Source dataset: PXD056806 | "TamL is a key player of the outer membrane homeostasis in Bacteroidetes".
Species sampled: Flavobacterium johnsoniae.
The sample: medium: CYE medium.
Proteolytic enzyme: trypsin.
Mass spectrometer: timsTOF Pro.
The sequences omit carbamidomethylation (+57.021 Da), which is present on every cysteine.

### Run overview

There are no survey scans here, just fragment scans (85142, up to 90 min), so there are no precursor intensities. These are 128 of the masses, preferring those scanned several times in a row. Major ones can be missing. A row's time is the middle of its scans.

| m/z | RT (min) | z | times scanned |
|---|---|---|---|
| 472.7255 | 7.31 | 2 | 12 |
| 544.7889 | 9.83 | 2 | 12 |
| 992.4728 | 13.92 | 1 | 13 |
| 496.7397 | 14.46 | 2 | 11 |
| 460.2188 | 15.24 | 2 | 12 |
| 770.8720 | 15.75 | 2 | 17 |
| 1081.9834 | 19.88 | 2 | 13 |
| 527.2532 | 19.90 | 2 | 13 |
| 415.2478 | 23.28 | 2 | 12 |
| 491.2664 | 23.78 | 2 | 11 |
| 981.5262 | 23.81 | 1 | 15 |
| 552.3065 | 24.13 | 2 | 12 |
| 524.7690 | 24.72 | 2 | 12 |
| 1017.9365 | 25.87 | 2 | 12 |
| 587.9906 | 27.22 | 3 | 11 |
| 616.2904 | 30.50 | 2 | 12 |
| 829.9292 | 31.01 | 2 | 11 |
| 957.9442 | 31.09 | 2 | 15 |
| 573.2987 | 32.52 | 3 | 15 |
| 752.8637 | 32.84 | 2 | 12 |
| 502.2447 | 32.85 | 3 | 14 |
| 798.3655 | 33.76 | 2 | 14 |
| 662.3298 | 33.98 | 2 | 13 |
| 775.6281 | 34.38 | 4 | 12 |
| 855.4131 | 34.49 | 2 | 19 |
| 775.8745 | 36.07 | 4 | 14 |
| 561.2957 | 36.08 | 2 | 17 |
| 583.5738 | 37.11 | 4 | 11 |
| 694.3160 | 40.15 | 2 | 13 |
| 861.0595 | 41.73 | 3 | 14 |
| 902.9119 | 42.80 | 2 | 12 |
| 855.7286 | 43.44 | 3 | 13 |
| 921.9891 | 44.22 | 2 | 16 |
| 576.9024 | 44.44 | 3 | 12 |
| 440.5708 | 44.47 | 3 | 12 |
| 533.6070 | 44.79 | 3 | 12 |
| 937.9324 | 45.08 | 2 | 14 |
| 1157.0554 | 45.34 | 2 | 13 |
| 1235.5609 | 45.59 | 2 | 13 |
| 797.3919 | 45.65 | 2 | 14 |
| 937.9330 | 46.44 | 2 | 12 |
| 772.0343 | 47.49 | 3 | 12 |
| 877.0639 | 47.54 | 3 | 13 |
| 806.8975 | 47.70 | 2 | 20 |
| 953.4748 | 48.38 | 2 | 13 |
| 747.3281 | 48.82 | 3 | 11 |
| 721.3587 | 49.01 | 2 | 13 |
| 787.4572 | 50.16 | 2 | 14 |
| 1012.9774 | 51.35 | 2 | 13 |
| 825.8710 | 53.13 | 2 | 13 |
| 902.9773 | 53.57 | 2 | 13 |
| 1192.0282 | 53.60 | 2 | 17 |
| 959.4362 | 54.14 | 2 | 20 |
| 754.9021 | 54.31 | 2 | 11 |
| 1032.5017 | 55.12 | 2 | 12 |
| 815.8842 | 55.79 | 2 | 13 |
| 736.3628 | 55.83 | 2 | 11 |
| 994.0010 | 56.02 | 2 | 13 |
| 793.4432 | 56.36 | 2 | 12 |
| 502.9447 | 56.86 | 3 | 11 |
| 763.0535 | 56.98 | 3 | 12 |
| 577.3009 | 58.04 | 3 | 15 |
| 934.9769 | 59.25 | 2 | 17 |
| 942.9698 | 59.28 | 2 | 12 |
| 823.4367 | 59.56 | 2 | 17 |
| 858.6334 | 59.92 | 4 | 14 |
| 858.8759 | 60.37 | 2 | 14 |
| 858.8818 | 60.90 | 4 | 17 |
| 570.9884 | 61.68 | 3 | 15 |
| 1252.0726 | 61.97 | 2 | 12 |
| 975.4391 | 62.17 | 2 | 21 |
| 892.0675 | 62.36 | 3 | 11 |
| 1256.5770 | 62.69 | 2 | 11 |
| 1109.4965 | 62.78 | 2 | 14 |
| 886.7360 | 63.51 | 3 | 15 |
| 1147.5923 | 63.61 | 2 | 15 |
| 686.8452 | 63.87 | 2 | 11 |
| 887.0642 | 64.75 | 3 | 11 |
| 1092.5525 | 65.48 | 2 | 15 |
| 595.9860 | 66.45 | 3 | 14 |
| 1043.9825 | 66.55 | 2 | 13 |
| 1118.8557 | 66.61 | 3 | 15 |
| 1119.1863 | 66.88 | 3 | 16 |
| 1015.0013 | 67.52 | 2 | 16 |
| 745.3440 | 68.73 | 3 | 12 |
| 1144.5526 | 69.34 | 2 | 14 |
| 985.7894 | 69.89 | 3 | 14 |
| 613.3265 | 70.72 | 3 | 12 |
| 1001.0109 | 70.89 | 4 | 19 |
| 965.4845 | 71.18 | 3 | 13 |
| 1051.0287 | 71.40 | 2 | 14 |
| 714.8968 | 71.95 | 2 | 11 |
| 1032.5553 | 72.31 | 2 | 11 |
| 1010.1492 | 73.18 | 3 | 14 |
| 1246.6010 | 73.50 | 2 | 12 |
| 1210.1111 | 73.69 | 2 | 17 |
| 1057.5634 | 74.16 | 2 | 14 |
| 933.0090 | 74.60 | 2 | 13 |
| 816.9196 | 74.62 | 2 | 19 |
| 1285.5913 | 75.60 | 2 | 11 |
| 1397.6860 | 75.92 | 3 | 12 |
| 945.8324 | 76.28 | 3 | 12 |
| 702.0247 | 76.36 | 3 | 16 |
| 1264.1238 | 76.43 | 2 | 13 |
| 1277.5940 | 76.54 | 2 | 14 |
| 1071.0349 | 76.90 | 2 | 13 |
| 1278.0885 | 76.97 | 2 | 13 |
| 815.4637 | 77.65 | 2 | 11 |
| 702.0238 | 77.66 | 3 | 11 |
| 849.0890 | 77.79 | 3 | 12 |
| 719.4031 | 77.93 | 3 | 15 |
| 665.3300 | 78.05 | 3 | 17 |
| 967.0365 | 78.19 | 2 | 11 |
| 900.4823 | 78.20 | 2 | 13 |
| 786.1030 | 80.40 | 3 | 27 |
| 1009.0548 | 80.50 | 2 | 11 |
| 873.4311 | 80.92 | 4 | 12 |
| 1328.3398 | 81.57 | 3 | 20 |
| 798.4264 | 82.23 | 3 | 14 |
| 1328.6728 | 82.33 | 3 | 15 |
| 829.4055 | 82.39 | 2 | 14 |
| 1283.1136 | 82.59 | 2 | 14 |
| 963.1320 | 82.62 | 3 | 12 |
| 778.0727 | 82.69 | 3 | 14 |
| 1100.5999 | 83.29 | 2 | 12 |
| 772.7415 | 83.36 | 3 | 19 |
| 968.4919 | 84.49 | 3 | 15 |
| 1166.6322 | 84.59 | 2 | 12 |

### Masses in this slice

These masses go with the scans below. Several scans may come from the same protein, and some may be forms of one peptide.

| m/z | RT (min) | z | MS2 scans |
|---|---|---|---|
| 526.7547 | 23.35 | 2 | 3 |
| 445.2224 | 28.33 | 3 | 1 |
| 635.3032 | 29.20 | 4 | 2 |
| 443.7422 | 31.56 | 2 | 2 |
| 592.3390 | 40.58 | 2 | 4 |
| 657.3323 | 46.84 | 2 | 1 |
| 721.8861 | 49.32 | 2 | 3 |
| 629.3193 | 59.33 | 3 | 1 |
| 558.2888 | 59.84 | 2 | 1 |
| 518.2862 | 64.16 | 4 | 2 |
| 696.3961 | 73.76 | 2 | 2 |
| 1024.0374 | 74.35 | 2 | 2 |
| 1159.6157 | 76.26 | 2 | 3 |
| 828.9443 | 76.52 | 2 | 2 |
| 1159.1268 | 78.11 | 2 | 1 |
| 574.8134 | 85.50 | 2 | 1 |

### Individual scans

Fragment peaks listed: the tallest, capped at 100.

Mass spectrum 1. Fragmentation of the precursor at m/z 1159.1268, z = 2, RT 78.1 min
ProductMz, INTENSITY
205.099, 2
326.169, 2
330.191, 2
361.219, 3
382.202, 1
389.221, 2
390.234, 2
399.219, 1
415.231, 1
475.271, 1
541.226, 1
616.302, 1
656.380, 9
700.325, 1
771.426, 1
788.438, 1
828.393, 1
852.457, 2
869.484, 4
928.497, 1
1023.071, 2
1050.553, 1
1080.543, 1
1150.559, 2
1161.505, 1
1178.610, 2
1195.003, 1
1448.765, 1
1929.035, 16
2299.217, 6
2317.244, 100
Matches:
* GFALPAVNVTGSSTINGVLETAAK - 0.90
What each peak is:
b2 205.099
b4 389.221
y4 390.234
b7 656.380
y8-NH3 771.426
y8 788.438
b9-NH3 852.457
b9 869.484
y15 1448.765
y20 1929.035
parent 2317.244

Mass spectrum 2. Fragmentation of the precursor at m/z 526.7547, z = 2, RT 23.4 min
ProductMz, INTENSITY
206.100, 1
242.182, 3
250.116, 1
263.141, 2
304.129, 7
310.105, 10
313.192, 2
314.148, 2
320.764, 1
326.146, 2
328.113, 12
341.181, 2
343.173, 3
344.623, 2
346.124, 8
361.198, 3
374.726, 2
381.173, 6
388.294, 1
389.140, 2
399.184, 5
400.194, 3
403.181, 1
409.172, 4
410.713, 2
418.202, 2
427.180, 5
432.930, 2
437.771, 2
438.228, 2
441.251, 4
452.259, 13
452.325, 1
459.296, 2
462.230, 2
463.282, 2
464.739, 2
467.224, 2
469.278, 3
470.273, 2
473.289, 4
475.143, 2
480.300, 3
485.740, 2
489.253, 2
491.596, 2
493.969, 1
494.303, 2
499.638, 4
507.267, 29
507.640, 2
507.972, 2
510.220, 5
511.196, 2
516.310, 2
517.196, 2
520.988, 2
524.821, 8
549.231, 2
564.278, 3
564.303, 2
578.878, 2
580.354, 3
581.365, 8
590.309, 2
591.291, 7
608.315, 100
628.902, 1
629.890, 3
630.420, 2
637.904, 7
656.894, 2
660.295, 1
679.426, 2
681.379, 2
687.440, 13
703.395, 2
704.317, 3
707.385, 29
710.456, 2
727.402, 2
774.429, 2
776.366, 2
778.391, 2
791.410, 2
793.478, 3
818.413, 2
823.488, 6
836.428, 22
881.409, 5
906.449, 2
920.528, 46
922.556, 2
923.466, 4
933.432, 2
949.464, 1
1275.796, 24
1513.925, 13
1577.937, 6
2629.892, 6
Matches:
* ESEVTFNAR - 0.99
What each peak is:
b3-H2O 328.113
y3-NH3 343.173
b3 346.124
b4-H2O 427.180
y8++ 462.230
y4-H2O 489.253
y4 507.267
y5-H2O 590.309
y5-NH3 591.291
y5 608.315
y6 707.385
y7-H2O 818.413
y7 836.428
y8 923.466
Likely co-fragmented peptide: GM(+15.99)VIIKPGSVKPHAK/3 at m/z 526.64, with y4 452.259, y5 580.354, y6 679.426, y9 920.528

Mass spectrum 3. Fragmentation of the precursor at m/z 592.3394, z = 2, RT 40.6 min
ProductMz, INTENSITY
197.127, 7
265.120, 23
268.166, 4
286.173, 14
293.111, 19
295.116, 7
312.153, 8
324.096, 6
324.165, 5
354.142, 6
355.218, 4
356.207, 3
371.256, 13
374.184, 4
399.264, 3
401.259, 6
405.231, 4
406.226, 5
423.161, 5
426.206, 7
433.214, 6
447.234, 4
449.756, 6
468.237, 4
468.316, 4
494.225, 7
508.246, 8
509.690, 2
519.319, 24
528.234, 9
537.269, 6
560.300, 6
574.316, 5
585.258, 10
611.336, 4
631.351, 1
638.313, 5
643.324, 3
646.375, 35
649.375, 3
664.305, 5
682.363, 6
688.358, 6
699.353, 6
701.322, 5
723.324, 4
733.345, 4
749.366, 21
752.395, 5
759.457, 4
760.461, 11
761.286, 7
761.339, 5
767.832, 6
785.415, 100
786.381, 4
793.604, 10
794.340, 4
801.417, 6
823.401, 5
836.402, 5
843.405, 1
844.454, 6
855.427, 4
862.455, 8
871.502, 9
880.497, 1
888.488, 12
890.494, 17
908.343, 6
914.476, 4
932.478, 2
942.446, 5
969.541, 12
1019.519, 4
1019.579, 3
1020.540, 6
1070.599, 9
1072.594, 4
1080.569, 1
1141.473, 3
Matches:
* ITAIPQEIGNK - 0.99
What each peak is:
b2-H2O 197.127
b3-H2O 268.166
b3 286.173
b4 399.264
y8++ 449.756
y5 560.300
y6 688.358
y7 785.415
y8-H2O 880.497
y9 969.541
b10-NH3 1020.540
y10 1070.599

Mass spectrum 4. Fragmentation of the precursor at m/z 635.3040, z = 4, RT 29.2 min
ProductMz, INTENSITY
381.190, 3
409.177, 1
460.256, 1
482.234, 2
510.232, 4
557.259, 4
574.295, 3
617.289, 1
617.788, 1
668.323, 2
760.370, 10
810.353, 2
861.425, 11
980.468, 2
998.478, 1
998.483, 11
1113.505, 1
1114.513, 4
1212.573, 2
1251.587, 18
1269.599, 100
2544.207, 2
Matches: no confident match

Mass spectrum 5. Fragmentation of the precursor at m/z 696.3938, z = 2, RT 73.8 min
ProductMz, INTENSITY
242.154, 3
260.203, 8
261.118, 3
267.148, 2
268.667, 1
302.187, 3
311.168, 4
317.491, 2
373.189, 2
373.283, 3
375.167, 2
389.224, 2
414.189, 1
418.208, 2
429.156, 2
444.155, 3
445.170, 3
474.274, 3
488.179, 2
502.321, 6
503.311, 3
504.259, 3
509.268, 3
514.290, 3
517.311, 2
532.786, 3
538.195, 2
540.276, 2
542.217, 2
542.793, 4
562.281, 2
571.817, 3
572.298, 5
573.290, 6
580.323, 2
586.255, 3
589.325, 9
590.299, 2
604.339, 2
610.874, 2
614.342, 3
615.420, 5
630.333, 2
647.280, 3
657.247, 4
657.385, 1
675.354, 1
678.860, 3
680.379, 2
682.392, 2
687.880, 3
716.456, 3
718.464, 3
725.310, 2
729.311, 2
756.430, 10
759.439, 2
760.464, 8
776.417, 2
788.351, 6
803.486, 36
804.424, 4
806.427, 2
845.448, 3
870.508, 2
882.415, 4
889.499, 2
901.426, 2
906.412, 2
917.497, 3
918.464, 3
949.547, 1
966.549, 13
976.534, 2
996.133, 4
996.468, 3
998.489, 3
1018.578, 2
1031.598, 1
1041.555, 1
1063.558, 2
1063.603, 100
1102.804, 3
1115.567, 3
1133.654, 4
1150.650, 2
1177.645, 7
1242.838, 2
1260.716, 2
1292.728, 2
Matches:
* LTNPYSTLELLK - 0.99
What each peak is:
b3-H2O 311.168
y3 373.283
int NPY 375.167
y4 502.321
y10-H2O++ 580.323
y10++ 589.325
parent-NH3++ 687.880
y6 716.456
y7 803.486
y8 966.549
y9 1063.603
b10-NH3 1115.567
y10 1177.645

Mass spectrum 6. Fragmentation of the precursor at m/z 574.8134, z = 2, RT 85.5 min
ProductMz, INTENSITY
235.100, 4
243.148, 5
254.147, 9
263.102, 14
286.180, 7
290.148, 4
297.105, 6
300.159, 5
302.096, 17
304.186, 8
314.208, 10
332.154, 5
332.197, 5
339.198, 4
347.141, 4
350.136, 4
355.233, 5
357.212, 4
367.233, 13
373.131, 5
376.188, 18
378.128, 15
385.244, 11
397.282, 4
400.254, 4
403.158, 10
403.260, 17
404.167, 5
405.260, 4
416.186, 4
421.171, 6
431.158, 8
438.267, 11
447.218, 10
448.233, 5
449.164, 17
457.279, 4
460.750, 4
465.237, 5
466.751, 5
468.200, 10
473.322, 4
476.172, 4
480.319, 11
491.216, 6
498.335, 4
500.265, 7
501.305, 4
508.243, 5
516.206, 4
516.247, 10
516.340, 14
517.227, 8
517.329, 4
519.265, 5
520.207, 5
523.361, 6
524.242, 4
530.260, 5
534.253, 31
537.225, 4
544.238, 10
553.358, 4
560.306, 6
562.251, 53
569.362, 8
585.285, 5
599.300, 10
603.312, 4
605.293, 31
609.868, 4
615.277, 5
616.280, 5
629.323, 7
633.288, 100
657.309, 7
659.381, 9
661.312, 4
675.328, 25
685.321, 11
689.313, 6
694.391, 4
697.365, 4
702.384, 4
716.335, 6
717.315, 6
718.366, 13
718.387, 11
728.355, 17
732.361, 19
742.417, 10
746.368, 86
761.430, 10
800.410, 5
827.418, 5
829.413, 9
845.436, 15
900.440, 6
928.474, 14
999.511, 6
Matches:
* ADDFLAIVTAI - 0.99
What each peak is:
int DF 263.102
y3-H2O 286.180
b3 302.096
y3 304.186
int IVT 314.208
int FLA 332.197
int DFL 376.188
int DDF 378.128
y4-H2O 385.244
int LAIV 397.282
y4 403.260
a4 421.171
b4-H2O 431.158
b4 449.164
int DDFL 491.216
y5-H2O 498.335
y5 516.340
a5 534.253
b5-H2O 544.238
b5 562.251
y6-H2O 569.362
a6 605.293
b6-H2O 615.277
b6 633.288
b7-H2O 728.355
b7 746.368
b8-H2O 827.418
b8 845.436
b9-H2O 928.474
b10-H2O 999.511

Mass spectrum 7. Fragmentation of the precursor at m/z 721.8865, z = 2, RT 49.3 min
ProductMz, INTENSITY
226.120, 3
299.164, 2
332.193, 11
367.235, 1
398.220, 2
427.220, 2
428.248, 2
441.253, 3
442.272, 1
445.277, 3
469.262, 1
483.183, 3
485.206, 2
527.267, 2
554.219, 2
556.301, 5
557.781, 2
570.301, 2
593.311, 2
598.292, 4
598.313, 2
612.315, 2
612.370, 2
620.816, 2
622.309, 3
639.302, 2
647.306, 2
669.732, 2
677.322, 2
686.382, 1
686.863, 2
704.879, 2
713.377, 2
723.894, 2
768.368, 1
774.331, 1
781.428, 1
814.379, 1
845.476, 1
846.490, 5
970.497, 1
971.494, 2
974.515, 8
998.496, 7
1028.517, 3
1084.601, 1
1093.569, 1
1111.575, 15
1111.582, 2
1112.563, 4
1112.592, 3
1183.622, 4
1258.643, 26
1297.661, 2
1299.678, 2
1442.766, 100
Matches:
* AIFHETDALIANK - 0.99
What each peak is:
b3 332.193
int IFH 398.220
y4-NH3 428.248
y4 445.277
b4 469.262
int HETD 483.183
b10++ 556.301
a5 570.301
b5 598.292
y6-NH3 612.370
y11-H2O++ 620.816
parent-NH3++ 713.377
b7 814.379
y8 845.476
a9 970.497
y9 974.515
b9 998.496
b10-H2O 1093.569
b10 1111.575
y11 1258.643
parent 1442.766

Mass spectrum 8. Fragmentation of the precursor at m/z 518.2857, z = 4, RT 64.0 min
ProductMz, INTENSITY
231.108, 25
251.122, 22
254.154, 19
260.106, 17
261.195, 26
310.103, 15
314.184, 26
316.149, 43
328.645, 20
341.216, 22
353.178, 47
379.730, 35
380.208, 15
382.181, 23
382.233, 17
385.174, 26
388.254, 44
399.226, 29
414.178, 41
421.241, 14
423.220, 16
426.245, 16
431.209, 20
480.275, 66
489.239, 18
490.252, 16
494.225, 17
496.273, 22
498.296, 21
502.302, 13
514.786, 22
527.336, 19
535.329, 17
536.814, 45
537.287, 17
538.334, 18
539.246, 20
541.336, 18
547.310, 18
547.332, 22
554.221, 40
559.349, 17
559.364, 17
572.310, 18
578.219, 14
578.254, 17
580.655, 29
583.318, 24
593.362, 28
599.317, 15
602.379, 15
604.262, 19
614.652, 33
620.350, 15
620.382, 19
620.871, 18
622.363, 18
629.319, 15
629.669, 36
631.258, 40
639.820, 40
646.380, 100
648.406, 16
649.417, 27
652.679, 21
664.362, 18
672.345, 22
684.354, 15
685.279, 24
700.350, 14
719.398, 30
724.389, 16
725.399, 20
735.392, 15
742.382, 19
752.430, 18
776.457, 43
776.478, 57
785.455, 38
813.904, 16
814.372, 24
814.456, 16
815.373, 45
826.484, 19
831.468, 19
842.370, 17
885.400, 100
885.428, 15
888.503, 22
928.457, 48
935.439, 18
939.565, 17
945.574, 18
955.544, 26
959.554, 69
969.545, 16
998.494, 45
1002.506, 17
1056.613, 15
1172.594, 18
Matches:
* AIFHETDALIANKVDTALK - 0.90
What each peak is:
b3-H2O 314.184
int VDT 316.149
int FHE 414.178
y9++ 480.275
y10++ 536.814
y5 547.310
y11++ 593.362
b12-H2O++ 639.820
y6 646.380
b7 814.372
b8 885.400
y8 888.503
y9 959.554
b9 998.494

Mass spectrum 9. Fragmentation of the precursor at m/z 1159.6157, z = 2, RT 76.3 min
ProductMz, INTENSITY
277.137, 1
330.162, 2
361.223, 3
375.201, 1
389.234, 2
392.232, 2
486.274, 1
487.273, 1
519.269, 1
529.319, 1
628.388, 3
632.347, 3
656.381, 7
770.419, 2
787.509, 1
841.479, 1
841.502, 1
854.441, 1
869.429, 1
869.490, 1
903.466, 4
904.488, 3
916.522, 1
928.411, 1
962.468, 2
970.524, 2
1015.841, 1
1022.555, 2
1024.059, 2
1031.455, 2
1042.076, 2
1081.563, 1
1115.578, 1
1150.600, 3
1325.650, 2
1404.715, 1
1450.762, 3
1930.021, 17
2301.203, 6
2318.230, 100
Matches:
* GFALPAVNVTGSSTIN(+0.98)GVLETAAK - 0.40
What each peak is:
b5 486.274
y5 519.269
b7 656.381
b8 770.419
b9 869.490
y9 903.466
b10 970.524
parent-H2O++ 1150.600
y20 1930.021
parent 2318.230

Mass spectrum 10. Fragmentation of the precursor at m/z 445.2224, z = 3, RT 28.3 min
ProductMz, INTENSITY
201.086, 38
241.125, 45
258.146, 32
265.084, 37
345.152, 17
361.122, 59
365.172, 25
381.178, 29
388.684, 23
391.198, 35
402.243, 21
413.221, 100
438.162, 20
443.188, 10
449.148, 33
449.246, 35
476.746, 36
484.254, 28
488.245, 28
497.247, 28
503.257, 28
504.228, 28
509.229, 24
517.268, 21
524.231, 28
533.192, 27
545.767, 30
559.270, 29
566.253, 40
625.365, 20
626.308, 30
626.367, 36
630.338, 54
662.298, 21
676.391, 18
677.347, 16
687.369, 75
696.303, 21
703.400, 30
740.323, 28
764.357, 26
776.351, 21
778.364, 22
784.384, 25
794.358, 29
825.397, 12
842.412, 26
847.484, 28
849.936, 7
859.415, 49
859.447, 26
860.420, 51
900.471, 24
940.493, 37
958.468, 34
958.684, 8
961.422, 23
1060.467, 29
Matches:
* LMMVGDGPEKEK - 0.90
What each peak is:
y2-H2O 258.146
y5 630.338
y6 687.369
y7-H2O 784.384
y8 859.415
y8 isotope 860.420
y9 958.468

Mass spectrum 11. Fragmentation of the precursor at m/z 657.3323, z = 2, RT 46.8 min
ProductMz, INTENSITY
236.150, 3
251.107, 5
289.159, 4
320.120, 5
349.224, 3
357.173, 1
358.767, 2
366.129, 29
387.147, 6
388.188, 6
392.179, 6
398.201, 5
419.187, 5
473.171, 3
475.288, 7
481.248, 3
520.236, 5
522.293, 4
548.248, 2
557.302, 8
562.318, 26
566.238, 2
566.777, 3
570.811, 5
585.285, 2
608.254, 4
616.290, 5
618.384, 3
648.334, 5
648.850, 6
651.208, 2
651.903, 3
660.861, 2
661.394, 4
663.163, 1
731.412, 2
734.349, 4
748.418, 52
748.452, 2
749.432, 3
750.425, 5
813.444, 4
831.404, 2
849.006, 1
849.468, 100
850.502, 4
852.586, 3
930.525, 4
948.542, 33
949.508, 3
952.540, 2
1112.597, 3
Matches:
* SDYVTSVSQSLK - 0.99
What each peak is:
b3 366.129
y4 475.288
y5 562.318
b5 566.238
parent-H2O++ 648.334
y6 661.394
y7 748.418
y8 849.468
y9-H2O 930.525
y9 948.542

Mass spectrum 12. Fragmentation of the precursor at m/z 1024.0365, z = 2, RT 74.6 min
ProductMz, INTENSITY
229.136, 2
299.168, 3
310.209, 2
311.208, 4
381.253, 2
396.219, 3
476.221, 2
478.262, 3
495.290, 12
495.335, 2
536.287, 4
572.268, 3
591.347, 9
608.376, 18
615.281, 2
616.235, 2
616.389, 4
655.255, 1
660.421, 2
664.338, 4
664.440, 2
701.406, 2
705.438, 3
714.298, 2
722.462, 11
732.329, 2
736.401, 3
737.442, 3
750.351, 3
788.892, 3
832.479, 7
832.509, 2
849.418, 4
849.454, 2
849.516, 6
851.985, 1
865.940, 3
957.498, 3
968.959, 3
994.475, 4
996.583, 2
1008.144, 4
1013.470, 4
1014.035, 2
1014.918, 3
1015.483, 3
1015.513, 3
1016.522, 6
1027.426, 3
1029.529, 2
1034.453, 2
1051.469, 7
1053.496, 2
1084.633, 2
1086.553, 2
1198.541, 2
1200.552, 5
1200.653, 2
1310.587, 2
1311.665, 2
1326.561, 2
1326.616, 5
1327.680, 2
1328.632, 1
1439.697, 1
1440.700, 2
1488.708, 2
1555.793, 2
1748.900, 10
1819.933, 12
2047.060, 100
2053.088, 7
Matches:
* LNAPVIIQFSN(+0.98)GGAQFNAGK - 0.95
What each peak is:
b3 299.168
int PVI 310.209
b4 396.219
b5-NH3 478.262
b5 495.290
y5 536.287
b6-NH3 591.347
b6 608.376
y6 664.338
b8-NH3 832.479
y9 849.418
b8 849.516
y17-H2O++ 865.940
b9 996.583
parent-NH3++ 1015.513
y11-NH3 1034.453
y11 1051.469
y12 1198.541
y13 1326.616
y14 1439.697
y14 isotope 1440.700
y17 1748.900
y18 1819.933
parent 2047.060

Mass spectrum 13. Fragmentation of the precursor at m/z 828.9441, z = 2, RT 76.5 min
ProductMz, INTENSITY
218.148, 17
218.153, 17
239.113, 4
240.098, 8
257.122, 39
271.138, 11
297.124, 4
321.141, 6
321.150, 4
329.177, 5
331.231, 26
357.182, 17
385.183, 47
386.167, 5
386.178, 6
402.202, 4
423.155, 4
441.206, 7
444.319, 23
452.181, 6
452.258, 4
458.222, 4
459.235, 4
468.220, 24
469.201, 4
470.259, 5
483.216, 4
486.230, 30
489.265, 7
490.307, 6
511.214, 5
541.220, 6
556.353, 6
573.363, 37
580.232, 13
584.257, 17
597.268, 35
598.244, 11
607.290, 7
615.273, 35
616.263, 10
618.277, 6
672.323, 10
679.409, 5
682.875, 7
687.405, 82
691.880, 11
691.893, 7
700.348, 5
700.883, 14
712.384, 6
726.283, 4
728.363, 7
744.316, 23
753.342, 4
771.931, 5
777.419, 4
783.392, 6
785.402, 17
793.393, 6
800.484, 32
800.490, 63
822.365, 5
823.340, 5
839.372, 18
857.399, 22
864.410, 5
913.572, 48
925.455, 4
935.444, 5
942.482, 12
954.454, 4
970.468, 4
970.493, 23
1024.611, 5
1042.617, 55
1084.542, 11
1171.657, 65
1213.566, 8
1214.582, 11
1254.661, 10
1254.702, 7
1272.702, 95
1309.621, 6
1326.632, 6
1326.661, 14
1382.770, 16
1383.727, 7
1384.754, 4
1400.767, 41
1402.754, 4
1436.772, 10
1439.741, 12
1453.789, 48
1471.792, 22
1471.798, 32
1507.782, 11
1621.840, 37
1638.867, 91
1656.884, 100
Matches:
* NAAQTEELLNELIAK - 0.99
What each peak is:
y2 218.148
b3-H2O 239.113
b3-NH3 240.098
b3 257.122
int AAQ 271.138
y3 331.231
b4 385.183
y4 444.319
b5-H2O 468.220
b5-NH3 469.201
int ELLN 470.259
b5 486.230
y5 573.363
b6-H2O 597.268
b6-NH3 598.244
b6 615.273
y6 687.405
y12-H2O++ 691.880
y12++ 700.883
b7 744.316
y14++ 771.931
y7 800.490
b8 857.399
y8 913.572
b9 970.493
y9-H2O 1024.611
y9 1042.617
b10 1084.542
y10 1171.657
b11 1213.566
y11-H2O 1254.702
y11 1272.702
b12-NH3 1309.621
b12 1326.661
y12-H2O 1382.770
y12-NH3 1383.727
y12 1400.767
b13 1439.741
y13-H2O 1453.789
y13 1471.798
parent 1656.884

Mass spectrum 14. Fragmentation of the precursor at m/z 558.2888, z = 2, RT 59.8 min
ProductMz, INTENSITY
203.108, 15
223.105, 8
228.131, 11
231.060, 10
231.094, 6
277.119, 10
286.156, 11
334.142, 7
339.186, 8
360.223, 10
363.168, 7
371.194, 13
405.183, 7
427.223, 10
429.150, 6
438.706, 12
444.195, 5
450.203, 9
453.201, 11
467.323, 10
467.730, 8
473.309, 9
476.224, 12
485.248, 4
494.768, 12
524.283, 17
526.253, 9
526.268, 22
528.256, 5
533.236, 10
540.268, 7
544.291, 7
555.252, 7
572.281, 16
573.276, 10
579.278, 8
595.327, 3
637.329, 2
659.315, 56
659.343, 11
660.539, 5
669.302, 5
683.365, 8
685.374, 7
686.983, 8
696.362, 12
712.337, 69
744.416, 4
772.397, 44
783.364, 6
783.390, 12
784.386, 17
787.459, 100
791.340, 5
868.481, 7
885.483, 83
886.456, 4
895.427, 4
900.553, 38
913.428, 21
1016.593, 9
Matches:
* TEILSSFYR - 0.99
What each peak is:
b2 231.094
y3 485.248
b5 544.291
y4-NH3 555.252
y4 572.281
y5 659.315
y6 772.397
y7 885.483

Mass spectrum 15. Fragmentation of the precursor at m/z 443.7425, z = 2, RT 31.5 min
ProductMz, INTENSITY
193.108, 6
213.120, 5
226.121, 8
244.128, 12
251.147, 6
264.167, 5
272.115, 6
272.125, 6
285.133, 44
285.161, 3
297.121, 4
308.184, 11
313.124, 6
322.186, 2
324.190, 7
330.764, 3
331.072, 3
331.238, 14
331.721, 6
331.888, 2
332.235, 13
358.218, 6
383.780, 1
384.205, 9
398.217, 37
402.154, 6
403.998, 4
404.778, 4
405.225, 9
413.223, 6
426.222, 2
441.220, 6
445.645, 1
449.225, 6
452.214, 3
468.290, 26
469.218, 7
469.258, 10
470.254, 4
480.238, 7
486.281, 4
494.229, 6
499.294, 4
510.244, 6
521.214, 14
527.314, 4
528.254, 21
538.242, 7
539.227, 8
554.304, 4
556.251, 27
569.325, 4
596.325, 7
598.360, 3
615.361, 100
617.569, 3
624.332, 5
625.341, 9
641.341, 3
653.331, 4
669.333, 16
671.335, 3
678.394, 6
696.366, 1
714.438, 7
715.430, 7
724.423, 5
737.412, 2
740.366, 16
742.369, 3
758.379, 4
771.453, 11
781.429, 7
Matches:
* DGVFHIAK - 0.99
What each peak is:
a3 244.128
b3 272.125
y5++ 308.184
int HIA 322.186
y3 331.238
int VFH 384.205
int FHI 398.217
y4 468.290
int FHIA 469.258
a5 528.254
b5-H2O 538.242
b5 556.251
y5 615.361
a6 641.341
b6 669.333
y6 714.438
b7 740.366
y7 771.453

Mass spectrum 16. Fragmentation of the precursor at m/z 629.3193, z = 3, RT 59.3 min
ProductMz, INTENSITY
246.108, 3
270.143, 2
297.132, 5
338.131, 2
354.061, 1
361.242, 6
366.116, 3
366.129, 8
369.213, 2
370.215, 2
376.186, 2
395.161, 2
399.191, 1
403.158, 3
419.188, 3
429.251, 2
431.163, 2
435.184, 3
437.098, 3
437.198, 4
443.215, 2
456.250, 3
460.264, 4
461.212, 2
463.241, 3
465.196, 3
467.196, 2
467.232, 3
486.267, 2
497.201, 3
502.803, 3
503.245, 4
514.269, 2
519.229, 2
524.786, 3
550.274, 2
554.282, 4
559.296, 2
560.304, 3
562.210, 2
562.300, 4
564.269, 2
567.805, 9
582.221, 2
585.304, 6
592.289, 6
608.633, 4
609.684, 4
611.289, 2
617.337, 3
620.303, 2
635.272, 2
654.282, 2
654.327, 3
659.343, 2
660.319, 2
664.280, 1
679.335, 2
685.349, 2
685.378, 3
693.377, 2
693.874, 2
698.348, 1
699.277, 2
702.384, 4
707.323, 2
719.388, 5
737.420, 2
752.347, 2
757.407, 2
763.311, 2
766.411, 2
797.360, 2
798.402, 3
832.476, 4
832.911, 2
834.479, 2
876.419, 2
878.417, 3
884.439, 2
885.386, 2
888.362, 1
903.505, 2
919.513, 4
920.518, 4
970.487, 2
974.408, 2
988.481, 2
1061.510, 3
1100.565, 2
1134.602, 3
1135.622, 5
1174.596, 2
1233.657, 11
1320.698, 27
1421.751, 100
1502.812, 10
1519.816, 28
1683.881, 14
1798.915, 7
Relative to scan 11, this peptide measures about 572.29 Da heavier. Shared peaks include scan 11's b3. Moved by the same mass: that scan's y5 to 1134.602 (y10 here), y6 to 1233.657 (y11 here), y7 to 1320.698 (y12 here), y8 to 1421.751 (y13 here).
Matches:
* SDYVTSVSQSLKDDTLK - 0.99
What each peak is:
a3 338.131
y3 361.242
b3 366.129
y8++ 460.264
b4 465.196
y10-NH3++ 559.296
y10++ 567.805
y11++ 617.337
b6-H2O 635.272
y13-H2O++ 702.384
y6 719.388
b7 752.347
y7 832.476
y8 919.513
y8 isotope 920.518
y10 1134.602
y11 1233.657
y12 1320.698
y13 1421.751
y14-H2O 1502.812
y15 1683.881
y16 1798.915

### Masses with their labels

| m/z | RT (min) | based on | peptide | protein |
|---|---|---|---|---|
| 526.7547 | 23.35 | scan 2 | ESEVTFNAR | Fructose-bisphosphate aldolase (A0A1M6QUP5) |
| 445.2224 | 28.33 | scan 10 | LMMVGDGPEKEK | Candidate alpha-glycosyltransferase Glycosyltransferase family 4 (A5FB42) |
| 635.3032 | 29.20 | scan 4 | unknown | - |
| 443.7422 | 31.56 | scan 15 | DGVFHIAK | tpiA |
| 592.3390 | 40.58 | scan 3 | ITAIPQEIGNK | Transporter, CPA2 family (A0A1M5TER6) |
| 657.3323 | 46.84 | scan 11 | SDYVTSVSQSLK | Candidate alpha-glycosyltransferase Glycosyltransferase family 4 (A5FB42) |
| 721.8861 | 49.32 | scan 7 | AIFHETDALIANK | tpiA |
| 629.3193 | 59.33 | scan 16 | SDYVTSVSQSLKDDTLK | Candidate alpha-glycosyltransferase Glycosyltransferase family 4 (A5FB42) |
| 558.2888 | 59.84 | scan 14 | TEILSSFYR | Uncharacterized protein (A5FDH7) |
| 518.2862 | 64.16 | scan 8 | AIFHETDALIANKVDTALK | tpiA |
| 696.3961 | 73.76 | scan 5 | LTNPYSTLELLK | DUF4199 domain-containing protein (A0A1M5KIG0) |
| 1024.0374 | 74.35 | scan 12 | LNAPVIIQFSN(+0.98)GGAQFNAGK | Fructose-bisphosphate aldolase (A0A1M6QUP5) |
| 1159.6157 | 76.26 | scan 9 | GFALPAVNVTGSSTIN(+0.98)GVLETAAK (only a guess) | Fructose-bisphosphate aldolase (A0A1M6QUP5), if the peptide is right |
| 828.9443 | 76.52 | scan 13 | NAAQTEELLNELIAK | tpiA |
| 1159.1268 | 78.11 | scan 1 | GFALPAVNVTGSSTINGVLETAAK | Fructose-bisphosphate aldolase (A0A1M6QUP5) |
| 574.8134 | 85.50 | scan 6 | ADDFLAIVTAI | tpiA |

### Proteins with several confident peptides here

- Scans 1, 2 and 12: 3 peptides of Fructose-bisphosphate aldolase (SAMN05444388_101478, A0A1M6QUP5). These scans cover residues 26-69 and 333-341 of its 355 residues. Scan 9 may belong here too.
- Scans 6, 7, 8, 13 and 15: 5 peptides of Triosephosphate isomerase (tpiA, A5FE44). These scans cover residues 15-29, 100-118, 149-156 and 240-250 of its 250 residues.
- Scans 10, 11 and 16: 3 peptides of Candidate alpha-glycosyltransferase Glycosyltransferase family 4 (Fjoh_4580, A5FB42). These scans cover residues 145-161 and 232-243 of its 378 residues.